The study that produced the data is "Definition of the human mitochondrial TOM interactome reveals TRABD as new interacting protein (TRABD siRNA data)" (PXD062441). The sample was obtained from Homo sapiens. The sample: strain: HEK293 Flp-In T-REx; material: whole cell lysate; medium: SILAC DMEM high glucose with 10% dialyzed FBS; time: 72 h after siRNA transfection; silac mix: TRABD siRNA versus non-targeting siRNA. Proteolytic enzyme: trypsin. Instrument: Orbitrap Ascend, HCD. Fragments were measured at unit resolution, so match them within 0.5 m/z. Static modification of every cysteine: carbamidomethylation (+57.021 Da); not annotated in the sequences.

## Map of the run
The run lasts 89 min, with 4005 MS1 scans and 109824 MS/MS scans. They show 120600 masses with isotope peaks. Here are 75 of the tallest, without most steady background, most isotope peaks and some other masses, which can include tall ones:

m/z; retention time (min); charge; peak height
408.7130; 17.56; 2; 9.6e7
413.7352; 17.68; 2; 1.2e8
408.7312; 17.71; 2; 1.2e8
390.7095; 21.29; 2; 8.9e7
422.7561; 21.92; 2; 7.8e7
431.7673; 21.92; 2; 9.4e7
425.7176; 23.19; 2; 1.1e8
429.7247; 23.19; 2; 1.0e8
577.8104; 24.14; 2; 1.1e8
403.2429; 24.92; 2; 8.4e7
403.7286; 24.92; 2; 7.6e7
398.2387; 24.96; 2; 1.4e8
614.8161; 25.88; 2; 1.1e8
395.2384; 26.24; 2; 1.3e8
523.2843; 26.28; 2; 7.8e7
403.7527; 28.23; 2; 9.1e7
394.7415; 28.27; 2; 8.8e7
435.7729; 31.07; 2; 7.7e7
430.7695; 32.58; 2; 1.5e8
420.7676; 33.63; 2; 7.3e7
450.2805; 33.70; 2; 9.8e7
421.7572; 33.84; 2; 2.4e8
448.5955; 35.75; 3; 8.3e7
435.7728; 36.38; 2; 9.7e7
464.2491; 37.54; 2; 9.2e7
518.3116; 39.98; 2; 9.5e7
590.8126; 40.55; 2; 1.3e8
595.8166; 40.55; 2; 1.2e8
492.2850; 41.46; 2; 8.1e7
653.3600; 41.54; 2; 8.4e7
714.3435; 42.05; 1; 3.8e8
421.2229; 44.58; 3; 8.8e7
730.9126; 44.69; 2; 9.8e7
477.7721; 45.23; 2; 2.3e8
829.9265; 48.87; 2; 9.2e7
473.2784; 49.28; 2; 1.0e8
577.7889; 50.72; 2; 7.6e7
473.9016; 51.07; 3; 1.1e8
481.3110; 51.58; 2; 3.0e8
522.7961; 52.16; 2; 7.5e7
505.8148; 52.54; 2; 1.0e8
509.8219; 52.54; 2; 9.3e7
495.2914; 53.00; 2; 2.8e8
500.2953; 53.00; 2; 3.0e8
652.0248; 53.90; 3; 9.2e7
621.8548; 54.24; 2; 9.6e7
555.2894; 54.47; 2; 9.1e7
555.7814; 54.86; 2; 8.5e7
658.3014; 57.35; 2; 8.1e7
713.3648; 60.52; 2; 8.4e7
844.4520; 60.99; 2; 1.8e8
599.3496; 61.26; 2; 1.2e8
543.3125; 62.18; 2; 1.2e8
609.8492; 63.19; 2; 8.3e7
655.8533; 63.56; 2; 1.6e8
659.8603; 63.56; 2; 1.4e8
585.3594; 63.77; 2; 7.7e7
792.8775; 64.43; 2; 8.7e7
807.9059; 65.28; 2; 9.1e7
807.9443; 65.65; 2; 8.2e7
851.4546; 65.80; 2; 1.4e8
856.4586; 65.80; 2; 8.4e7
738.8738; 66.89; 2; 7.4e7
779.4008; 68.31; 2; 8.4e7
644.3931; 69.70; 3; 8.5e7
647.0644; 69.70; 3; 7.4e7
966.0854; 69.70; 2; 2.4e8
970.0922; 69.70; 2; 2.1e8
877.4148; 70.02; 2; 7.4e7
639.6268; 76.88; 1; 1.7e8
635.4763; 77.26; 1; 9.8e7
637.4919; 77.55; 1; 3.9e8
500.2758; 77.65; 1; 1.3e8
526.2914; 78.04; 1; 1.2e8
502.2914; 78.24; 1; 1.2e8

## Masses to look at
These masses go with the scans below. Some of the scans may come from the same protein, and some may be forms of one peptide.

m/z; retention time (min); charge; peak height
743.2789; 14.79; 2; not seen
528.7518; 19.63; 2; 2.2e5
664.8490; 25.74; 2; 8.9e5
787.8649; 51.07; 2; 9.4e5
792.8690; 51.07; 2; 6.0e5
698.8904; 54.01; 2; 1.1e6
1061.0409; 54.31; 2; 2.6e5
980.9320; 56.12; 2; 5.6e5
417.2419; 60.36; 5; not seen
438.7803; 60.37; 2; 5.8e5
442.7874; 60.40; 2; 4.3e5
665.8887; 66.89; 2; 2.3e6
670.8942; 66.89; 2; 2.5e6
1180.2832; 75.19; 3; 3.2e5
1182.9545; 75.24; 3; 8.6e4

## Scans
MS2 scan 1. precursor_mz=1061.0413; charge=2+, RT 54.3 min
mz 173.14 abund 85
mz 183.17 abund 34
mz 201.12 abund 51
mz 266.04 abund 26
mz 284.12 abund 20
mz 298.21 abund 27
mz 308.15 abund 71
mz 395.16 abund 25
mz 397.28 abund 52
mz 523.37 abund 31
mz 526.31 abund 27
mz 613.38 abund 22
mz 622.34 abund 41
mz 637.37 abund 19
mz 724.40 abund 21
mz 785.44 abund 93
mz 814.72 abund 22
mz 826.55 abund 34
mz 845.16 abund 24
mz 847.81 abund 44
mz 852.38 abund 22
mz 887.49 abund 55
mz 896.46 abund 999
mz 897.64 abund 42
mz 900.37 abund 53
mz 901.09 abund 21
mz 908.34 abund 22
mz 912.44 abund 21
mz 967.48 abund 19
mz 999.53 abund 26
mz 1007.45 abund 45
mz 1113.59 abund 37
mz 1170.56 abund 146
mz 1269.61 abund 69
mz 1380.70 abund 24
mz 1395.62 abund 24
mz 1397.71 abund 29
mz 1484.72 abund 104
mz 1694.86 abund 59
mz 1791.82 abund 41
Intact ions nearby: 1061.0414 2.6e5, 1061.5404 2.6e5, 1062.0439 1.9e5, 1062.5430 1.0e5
Interpretation: TVEPPISQVGNVDTASELEK[Label:13C(6)15N(2)] [very strong]
Annotated peaks: 173.14 [a2], 183.17 [b2-H2O], 201.12 [b2], 284.12 [y2], 397.28 [y3], 526.31 [y4], 613.38 [y5], 637.37 [b6], 724.40 [b7], 785.44 [y7], 852.38 [b8], 887.49 [y17-H2O^2+], 896.46 [y17^2+], 900.37 [y8], 999.53 [y9], 1113.59 [y10], 1170.56 [y11], 1269.61 [y12], 1380.70 [y13-NH3], 1397.71 [y13], 1484.72 [y14], 1694.86 [y16], 1791.82 [y17]

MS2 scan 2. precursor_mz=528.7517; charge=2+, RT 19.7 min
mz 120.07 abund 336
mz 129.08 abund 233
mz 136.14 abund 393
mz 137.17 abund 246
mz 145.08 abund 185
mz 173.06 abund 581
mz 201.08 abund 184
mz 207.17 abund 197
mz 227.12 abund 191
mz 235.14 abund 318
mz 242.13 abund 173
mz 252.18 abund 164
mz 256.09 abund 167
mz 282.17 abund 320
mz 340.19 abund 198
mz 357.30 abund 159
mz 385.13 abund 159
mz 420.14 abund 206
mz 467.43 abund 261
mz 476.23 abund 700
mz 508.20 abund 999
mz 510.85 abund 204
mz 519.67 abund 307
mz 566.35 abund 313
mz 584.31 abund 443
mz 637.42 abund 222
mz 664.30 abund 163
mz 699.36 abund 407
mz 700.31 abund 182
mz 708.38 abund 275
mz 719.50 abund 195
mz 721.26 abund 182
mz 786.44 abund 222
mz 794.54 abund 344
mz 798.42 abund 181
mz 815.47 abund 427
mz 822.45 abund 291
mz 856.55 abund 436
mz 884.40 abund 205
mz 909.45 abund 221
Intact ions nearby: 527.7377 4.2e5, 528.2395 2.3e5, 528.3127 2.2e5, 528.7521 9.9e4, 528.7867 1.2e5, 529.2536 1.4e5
Interpretation: FSNAEPEPR[Label:13C(6)15N(4)] [very strong]
Annotated peaks: 207.17 [a2], 235.14 [b2], 282.17 [y2], 420.14 [b4], 508.20 [y4], 519.67 [precursor-H2O^2+], 637.42 [y5], 708.38 [y6], 822.45 [y7], 909.45 [y8]

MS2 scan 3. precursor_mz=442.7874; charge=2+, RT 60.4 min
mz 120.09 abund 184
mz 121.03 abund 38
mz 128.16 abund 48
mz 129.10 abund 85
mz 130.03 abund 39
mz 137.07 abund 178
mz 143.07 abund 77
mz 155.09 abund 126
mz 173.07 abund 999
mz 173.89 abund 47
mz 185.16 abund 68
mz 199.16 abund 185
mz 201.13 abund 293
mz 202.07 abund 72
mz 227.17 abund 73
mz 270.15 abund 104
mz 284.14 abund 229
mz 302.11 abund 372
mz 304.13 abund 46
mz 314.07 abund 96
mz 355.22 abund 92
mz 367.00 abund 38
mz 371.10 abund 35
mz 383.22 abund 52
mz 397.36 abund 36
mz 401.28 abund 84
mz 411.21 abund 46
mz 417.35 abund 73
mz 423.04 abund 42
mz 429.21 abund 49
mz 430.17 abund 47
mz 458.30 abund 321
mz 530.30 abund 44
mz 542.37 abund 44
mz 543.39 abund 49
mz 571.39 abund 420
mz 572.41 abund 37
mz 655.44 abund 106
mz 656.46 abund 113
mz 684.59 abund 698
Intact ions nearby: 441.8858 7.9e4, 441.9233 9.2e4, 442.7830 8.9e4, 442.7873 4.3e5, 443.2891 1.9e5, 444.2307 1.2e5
Interpretation: SLLIGVFK[Label:13C(6)15N(2)] [very strong]
Annotated peaks: 120.09 [Imm-F], 137.07 [y1-H2O], 155.09 [y1], 173.07 [a2], 201.13 [b2], 284.14 [y2-H2O], 302.11 [y2], 383.22 [y3-H2O], 401.28 [y3], 458.30 [y4], 571.39 [y5], 572.41 [y5 isotope], 684.59 [y6]

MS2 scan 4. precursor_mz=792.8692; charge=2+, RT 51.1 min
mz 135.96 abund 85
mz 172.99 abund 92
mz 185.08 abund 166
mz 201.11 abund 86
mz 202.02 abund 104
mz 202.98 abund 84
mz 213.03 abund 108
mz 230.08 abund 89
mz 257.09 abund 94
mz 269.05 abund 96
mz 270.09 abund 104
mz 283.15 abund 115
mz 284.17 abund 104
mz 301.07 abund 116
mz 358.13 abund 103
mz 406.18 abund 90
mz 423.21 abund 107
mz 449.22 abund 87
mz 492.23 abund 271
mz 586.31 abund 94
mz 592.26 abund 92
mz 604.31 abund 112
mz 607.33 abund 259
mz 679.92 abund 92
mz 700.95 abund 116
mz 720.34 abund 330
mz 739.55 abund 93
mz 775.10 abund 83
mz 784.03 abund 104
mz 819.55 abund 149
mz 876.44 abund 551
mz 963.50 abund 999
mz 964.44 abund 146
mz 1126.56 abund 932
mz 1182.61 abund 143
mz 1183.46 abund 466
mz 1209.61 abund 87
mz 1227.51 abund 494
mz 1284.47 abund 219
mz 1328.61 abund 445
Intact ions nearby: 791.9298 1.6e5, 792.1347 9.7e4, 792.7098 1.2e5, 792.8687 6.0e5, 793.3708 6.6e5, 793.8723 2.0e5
Interpretation: AGQTTYSGVIDCFR[Label:13C(6)15N(4)] [very strong]
Annotated peaks: 135.96 [Imm-Y], 185.08 [y1], 257.09 [b3], 358.13 [b4], 492.23 [y3], 604.31 [b6-H2O], 607.33 [y4], 720.34 [y5], 784.03 [precursor-H2O^2+], 819.55 [y6], 876.44 [y7], 963.50 [y8], 964.44 [y8 isotope], 1126.56 [y9], 1209.61 [y10-H2O], 1227.51 [y10], 1328.61 [y11]

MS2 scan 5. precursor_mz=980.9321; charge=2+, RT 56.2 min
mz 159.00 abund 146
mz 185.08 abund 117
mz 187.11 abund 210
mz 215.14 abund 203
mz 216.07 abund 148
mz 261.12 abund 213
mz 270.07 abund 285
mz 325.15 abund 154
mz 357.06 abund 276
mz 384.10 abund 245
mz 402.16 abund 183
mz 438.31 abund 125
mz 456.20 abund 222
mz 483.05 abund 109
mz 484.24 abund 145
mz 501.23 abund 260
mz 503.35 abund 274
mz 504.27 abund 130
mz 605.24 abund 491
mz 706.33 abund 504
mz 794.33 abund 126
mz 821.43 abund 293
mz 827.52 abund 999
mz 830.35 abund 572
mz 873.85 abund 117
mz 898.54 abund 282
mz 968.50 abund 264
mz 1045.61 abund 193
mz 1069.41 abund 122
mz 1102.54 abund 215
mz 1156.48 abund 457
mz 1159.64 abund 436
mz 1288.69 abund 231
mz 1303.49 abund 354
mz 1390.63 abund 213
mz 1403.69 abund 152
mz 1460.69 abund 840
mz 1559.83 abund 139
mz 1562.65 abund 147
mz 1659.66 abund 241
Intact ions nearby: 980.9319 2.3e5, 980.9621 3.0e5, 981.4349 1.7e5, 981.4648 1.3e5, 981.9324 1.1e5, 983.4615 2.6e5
Interpretation: TLSPGDSFSTFDTPYCR[Label:13C(6)15N(4)] [very strong]
Annotated peaks: 185.08 [y1], 187.11 [a2], 215.14 [b2], 438.31 [b5-H2O], 456.20 [b5], 605.24 [y4], 706.33 [y5], 821.43 [y6], 830.35 [y14^2+], 873.85 [y15^2+], 968.50 [y7], 1069.41 [y8], 1156.48 [y9], 1303.49 [y10], 1390.63 [y11], 1562.65 [y13], 1659.66 [y14]

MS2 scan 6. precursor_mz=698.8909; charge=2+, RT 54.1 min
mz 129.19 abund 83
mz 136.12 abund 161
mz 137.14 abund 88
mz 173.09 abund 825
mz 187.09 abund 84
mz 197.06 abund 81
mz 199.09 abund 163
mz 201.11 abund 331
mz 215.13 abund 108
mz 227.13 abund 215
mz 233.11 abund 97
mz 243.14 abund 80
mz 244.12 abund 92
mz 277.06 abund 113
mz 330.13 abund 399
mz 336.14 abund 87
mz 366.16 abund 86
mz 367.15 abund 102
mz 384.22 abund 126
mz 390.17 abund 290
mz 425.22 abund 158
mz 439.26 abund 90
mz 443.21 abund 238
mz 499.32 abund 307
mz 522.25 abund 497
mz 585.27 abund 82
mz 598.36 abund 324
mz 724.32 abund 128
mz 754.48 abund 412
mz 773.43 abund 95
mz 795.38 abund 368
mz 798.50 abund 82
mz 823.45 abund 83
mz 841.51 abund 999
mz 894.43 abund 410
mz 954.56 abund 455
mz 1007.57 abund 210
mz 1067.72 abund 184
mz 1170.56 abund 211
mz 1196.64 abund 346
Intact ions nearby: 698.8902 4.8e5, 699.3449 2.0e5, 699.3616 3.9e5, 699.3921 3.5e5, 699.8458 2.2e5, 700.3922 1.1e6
Interpretation: TVELLSGVVDQTK[Label:13C(6)15N(2)] [very strong]
Annotated peaks: 173.09 [a2], 201.11 [b2], 330.13 [b3], 366.16 [y3-H2O], 367.15 [y3-NH3], 384.22 [y3], 425.22 [b4-H2O], 443.21 [b4], 499.32 [y4], 598.36 [y5], 754.48 [y7], 823.45 [y8-H2O], 841.51 [y8], 954.56 [y9], 1067.72 [y10], 1196.64 [y11]

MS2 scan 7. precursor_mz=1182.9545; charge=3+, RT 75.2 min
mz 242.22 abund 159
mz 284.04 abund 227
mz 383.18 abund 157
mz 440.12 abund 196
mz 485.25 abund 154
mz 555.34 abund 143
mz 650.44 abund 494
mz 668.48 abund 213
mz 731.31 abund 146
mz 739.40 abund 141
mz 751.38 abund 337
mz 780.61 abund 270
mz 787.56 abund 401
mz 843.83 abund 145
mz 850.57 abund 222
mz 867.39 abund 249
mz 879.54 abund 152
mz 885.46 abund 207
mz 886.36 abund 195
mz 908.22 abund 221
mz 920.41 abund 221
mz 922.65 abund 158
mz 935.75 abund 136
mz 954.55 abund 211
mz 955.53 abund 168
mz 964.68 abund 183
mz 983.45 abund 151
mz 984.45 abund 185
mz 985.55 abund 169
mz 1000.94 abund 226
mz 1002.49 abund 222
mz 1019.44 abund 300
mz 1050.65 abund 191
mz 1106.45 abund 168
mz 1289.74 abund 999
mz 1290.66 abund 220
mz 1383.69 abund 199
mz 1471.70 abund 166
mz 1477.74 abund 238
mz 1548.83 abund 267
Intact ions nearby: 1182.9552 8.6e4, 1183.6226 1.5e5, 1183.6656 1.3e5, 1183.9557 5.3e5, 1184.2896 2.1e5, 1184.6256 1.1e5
Interpretation: ASFANEDGQVSPGSLLLAGAIAGMPAASLVTPADVIK[Label:13C(6)15N(2)] [strong]
Annotated peaks: 650.44 [y6], 739.40 [y15^2+], 751.38 [y7], 787.56 [b16^2+], 850.57 [y8], 867.39 [y18^2+], 879.54 [b18^2+], 908.22 [b19^2+], 920.41 [b9], 1002.49 [b10-NH3], 1019.44 [b10], 1050.65 [y10], 1106.45 [b11], 1289.74 [y13], 1290.66 [y13 isotope], 1477.74 [y15], 1548.83 [y16]

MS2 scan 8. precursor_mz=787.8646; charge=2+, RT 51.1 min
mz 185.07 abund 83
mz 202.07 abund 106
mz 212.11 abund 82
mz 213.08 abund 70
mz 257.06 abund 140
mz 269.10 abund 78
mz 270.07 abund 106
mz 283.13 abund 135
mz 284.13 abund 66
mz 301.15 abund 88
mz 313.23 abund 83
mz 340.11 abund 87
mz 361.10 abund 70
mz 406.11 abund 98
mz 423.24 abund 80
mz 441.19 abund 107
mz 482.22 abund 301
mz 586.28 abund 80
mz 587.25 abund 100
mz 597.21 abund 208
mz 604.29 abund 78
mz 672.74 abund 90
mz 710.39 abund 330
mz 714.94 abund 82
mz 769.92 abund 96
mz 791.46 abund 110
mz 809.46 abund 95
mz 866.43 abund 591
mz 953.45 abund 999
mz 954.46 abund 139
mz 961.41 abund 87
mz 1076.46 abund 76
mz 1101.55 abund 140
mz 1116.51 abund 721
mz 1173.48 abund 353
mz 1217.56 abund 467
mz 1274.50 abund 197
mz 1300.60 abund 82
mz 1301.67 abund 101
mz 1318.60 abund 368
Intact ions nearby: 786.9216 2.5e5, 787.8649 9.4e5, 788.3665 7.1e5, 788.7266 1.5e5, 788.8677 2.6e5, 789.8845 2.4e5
Compared with scan 4, this peptide measures about 10.01 Da lighter. Shared peaks include that scan's b3. Moved by the same mass: scan 4's y3 to 482.22, y4 to 597.21, y5 to 710.39, y6 to 809.46, y7 to 866.43.
Interpretation: AGQTTYSGVIDCFR [very strong]
Annotated peaks: 257.06 [b3], 340.11 [b4-H2O], 441.19 [b5-H2O], 482.22 [y3], 597.21 [y4], 604.29 [b6-H2O], 710.39 [y5], 714.94 [y12-H2O^2+], 791.46 [y6-H2O], 809.46 [y6], 866.43 [y7], 953.45 [y8], 954.46 [y8 isotope], 961.41 [b10-NH3], 1076.46 [b11-NH3], 1116.51 [y9], 1217.56 [y10], 1300.60 [y11-H2O], 1301.67 [y11-NH3], 1318.60 [y11]

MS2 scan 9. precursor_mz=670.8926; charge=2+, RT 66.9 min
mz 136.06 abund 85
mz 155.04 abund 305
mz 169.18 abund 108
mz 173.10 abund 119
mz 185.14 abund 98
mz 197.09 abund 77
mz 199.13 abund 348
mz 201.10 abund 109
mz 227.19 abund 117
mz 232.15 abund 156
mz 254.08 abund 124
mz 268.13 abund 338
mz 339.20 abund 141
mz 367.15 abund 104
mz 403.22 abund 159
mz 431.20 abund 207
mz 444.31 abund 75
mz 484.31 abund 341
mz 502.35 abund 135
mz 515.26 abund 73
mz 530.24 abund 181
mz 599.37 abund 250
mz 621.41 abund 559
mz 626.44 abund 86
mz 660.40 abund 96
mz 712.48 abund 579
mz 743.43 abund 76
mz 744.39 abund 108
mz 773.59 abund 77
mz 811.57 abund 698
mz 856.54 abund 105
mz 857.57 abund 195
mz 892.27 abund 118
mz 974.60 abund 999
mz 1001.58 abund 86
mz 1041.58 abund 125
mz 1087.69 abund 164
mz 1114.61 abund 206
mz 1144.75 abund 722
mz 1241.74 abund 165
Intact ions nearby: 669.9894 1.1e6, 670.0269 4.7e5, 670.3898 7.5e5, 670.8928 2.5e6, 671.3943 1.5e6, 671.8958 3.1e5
Interpretation: VPGLYVIDSIVR[Label:13C(6)15N(4)] [very strong]
Annotated peaks: 136.06 [Imm-Y], 169.18 [a2], 185.14 [y1], 197.09 [b2], 254.08 [b3], 339.20 [a4], 367.15 [b4], 484.31 [y4], 502.35 [a5], 530.24 [b5], 599.37 [y5], 621.41 [y11^2+], 712.48 [y6], 811.57 [y7], 857.57 [b8], 974.60 [y8], 1087.69 [y9], 1144.75 [y10], 1241.74 [y11]

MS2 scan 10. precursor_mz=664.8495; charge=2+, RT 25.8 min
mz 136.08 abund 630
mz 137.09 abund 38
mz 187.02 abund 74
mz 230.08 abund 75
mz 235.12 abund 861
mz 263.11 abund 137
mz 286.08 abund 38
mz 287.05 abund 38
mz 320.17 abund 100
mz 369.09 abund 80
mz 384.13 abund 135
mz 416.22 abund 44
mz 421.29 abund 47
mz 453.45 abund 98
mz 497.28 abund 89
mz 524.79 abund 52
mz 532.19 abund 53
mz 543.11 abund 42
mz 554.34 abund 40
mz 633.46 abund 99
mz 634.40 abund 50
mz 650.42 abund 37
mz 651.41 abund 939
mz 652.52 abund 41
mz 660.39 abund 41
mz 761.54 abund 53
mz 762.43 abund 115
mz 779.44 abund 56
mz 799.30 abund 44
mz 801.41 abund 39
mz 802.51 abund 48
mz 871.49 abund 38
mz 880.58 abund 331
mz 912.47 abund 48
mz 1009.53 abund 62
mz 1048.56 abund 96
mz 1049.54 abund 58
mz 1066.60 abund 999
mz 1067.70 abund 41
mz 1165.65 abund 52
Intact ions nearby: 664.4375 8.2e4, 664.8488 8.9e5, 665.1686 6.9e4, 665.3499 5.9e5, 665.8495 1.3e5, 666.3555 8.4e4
Interpretation: YVGETQPTGQIK[Label:13C(6)15N(2)] [very strong]
Annotated peaks: 235.12 [a2], 263.11 [b2], 320.17 [b3], 421.29 [a4], 453.45 [y4], 524.79 [y10-H2O^2+], 532.19 [b5-H2O], 554.34 [y5], 633.46 [y6-H2O], 650.42 [a6], 651.41 [y6], 652.52 [y6 isotope], 660.39 [b6-H2O], 761.54 [y7-H2O], 762.43 [y7-NH3], 779.44 [y7], 880.58 [y8], 1009.53 [y9], 1048.56 [y10-H2O], 1066.60 [y10], 1067.70 [y10 isotope], 1165.65 [y11]

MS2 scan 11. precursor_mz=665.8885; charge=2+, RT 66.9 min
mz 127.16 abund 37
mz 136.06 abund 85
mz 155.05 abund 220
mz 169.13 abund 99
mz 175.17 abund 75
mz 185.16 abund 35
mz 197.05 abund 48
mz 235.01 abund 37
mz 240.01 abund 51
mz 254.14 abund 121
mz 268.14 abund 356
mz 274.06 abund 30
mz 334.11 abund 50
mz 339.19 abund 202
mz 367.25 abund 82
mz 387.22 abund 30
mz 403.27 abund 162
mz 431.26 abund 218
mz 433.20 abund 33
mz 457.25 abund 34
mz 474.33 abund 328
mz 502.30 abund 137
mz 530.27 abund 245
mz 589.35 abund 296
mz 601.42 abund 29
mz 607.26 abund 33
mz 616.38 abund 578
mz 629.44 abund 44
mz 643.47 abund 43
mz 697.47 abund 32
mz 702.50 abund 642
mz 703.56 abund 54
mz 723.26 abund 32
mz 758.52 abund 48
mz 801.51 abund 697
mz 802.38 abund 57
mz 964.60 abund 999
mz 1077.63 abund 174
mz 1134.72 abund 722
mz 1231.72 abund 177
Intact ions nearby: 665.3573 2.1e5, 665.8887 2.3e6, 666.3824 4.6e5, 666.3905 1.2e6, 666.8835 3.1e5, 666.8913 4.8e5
Compared with scan 9, the neutral mass is about 10.01 Da lighter. Shared peaks include scan 9's b2, b3, b4 and b5. Shifted by that mass: that scan's y1 to 175.17, y4 to 474.33, y5 to 589.35, y6 to 702.50, y7 to 801.51.
Interpretation: VPGLYVIDSIVR [very strong]
Annotated peaks: 136.06 [Imm-Y], 169.13 [a2], 175.17 [y1], 197.05 [b2], 254.14 [b3], 274.06 [y2], 339.19 [a4], 367.25 [b4], 387.22 [y3], 457.25 [y4-NH3], 474.33 [y4], 502.30 [a5], 530.27 [b5], 589.35 [y5], 601.42 [a6], 616.38 [y11^2+], 629.44 [b6], 702.50 [y6], 703.56 [y6 isotope], 801.51 [y7], 802.38 [y7 isotope], 964.60 [y8], 1077.63 [y9], 1134.72 [y10], 1231.72 [y11]

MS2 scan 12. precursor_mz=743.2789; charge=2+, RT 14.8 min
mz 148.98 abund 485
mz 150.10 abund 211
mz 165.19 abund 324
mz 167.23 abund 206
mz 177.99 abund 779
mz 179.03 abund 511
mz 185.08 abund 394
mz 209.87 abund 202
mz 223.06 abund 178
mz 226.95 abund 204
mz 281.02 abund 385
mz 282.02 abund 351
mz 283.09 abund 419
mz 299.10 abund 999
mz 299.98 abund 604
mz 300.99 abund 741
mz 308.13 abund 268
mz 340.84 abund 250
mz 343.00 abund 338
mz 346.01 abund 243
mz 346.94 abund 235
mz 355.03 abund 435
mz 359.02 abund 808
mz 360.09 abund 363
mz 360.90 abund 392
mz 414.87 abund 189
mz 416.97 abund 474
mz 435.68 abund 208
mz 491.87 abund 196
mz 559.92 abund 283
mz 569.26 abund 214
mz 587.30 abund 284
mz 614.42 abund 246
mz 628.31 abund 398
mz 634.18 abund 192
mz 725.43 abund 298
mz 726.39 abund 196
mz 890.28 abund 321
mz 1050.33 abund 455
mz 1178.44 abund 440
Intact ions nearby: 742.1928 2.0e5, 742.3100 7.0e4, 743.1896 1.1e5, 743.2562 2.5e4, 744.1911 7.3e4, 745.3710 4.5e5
Interpretation: FCQCSSECQNR[Label:13C(6)15N(4)] [very strong]
Annotated peaks: 185.08 [y1], 281.02 [y2-H2O], 299.10 [y2], 308.13 [b2], 569.26 [y4-H2O], 587.30 [y4], 890.28 [y7], 1050.33 [y8], 1178.44 [y9]

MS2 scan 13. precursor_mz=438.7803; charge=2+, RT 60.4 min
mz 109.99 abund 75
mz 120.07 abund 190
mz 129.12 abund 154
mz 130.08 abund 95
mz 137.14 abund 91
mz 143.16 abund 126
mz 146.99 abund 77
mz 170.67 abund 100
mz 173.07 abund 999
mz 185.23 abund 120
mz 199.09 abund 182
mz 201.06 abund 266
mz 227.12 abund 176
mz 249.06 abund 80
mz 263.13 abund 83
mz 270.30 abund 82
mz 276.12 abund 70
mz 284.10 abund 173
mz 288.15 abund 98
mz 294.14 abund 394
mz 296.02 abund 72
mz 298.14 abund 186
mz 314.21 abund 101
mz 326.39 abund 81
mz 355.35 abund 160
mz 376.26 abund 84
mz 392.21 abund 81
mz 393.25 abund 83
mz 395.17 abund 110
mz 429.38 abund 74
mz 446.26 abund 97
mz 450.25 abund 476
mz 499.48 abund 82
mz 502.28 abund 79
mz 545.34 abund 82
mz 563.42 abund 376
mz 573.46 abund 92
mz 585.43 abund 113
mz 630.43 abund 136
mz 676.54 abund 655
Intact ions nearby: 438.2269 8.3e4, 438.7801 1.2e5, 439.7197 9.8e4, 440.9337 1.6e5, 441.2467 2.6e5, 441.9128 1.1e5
Relative to scan 3, the neutral mass is about 8.01 Da lighter. The peaks in common include scan 3's b2. Shifted by that mass: scan 3's y1 to 146.99, y2 to 294.14, y3 to 393.25, y4 to 450.25, y5 to 563.42.
Interpretation: SLLIGVFK [very strong]
Annotated peaks: 120.07 [Imm-F], 129.12 [y1-H2O], 146.99 [y1], 173.07 [a2], 201.06 [b2], 276.12 [y2-H2O], 294.14 [y2], 314.21 [b3], 376.26 [y3-NH3], 393.25 [y3], 450.25 [y4], 563.42 [y5], 676.54 [y6]

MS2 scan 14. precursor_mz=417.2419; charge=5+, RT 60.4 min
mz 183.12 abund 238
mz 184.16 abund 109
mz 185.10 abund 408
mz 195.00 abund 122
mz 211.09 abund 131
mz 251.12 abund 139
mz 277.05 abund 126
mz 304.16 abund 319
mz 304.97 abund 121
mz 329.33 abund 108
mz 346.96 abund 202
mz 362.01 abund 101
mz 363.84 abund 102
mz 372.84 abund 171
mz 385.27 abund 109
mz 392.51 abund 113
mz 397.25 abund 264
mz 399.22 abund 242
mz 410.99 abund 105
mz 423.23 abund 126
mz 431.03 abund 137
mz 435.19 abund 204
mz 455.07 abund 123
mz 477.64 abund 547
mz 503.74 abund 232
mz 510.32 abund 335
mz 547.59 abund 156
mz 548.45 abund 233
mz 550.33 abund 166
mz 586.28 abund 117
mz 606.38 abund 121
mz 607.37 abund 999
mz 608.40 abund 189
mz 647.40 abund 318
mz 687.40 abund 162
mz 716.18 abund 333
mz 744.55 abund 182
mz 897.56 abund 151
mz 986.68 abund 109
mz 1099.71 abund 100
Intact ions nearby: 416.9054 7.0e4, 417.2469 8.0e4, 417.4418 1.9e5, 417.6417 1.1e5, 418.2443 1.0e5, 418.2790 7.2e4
Interpretation: VINDPIHGHIELHPLLVR[Label:13C(6)15N(4)] [very strong]
Annotated peaks: 185.10 [y1], 304.16 [y5^2+], 372.84 [y6^2+], 397.25 [y3], 477.64 [y12^3+], 510.32 [y4], 550.33 [y9^2+], 586.28 [y15^3+], 607.37 [y5], 608.40 [y5 isotope], 647.40 [y11^2+], 716.18 [y12^2+], 744.55 [y6], 986.68 [y8], 1099.71 [y9]

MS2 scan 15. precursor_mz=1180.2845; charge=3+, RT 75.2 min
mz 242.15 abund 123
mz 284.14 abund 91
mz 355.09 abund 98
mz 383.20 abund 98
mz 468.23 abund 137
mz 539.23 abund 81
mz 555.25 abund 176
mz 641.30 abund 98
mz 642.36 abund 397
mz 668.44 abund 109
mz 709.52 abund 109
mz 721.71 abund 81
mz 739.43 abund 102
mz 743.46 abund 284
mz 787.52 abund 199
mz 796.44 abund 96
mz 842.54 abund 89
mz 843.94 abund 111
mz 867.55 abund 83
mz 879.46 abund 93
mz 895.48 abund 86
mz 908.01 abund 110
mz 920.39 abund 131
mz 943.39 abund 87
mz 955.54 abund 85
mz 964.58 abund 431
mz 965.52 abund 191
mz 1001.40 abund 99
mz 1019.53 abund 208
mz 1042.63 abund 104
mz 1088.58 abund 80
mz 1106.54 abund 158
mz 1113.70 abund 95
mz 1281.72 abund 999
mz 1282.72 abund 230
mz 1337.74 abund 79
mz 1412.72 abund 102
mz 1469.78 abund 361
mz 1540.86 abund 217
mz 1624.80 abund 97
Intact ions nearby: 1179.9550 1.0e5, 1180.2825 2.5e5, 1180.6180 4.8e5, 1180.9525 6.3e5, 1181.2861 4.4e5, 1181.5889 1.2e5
Relative to scan 7, the neutral mass is about 8.01 Da lighter. Shared peaks include scan 7's b9, b10, b11, b16^2+, b18^2+ and b19^2+. Moved by the same mass: scan 7's y6 to 642.36, y7 to 743.46, y8 to 842.54, y10 to 1042.63, y13 to 1281.72.
Interpretation: ASFANEDGQVSPGSLLLAGAIAGMPAASLVTPADVIK [strong]
Annotated peaks: 242.15 [y2-H2O], 641.30 [y13^2+], 642.36 [y6], 743.46 [y7], 787.52 [b16^2+], 842.54 [y8], 843.94 [b17^2+], 879.46 [b18^2+], 908.01 [b19^2+], 920.39 [b9], 943.39 [b20^2+], 955.54 [y9], 1001.40 [b10-H2O], 1019.53 [b10], 1042.63 [y10], 1088.58 [b11-H2O], 1106.54 [b11], 1113.70 [y11], 1281.72 [y13], 1282.72 [y13 isotope], 1412.72 [y14], 1469.78 [y15], 1540.86 [y16]

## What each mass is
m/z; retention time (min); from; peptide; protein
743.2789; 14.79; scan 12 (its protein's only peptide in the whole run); FCQCSSECQNR[Label:13C(6)15N(4)]; EZH2 (rests on one peptide)
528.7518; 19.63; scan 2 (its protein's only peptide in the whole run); FSNAEPEPR[Label:13C(6)15N(4)]; SEPTIN8 (rests on one peptide)
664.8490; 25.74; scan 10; YVGETQPTGQIK[Label:13C(6)15N(2)]; SAMHD1
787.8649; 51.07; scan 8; AGQTTYSGVIDCFR; SLC25A13 (or a close relative)
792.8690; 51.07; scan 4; AGQTTYSGVIDCFR[Label:13C(6)15N(4)]; SLC25A13 (or a close relative)
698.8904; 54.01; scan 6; TVELLSGVVDQTK[Label:13C(6)15N(2)]; SLC25A13
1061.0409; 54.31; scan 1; TVEPPISQVGNVDTASELEK[Label:13C(6)15N(2)]; SCAF4
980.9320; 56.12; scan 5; TLSPGDSFSTFDTPYCR[Label:13C(6)15N(4)]; NIT2
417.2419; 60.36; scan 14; VINDPIHGHIELHPLLVR[Label:13C(6)15N(4)]; SAMHD1
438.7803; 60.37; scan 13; SLLIGVFK; CHD8 (or a close relative)
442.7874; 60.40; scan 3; SLLIGVFK[Label:13C(6)15N(2)]; CHD8 (or a close relative)
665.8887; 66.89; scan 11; VPGLYVIDSIVR; SCAF4 (or a close relative)
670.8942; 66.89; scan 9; VPGLYVIDSIVR[Label:13C(6)15N(4)]; SCAF4 (or a close relative)
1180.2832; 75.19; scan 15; ASFANEDGQVSPGSLLLAGAIAGMPAASLVTPADVIK; SLC25A13
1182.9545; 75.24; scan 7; ASFANEDGQVSPGSLLLAGAIAGMPAASLVTPADVIK[Label:13C(6)15N(2)]; SLC25A13

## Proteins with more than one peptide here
- Scans 1, 9 and 11: 2 peptides of SR-related and CTD-associated factor 4 (SCAF4, O95104). These scans cover residues 60-71 and 1092-1111 of its 1147 residues. 1 of the peptides could also come from a close relative.
- Scans 4, 6, 7, 8 and 15: 3 peptides of Electrogenic aspartate/glutamate antiporter SLC25A13, mitochondrial (SLC25A13, Q9UJS0). These scans cover residues 57-69, 509-545 and 554-567 of its 675 residues. 1 of the peptides could also come from a close relative.
- Scans 10 and 14: 2 peptides of Deoxynucleoside triphosphate triphosphohydrolase SAMHD1 (SAMHD1, Q9Y3Z3). These scans cover residues 117-134 and 456-467 of its 626 residues.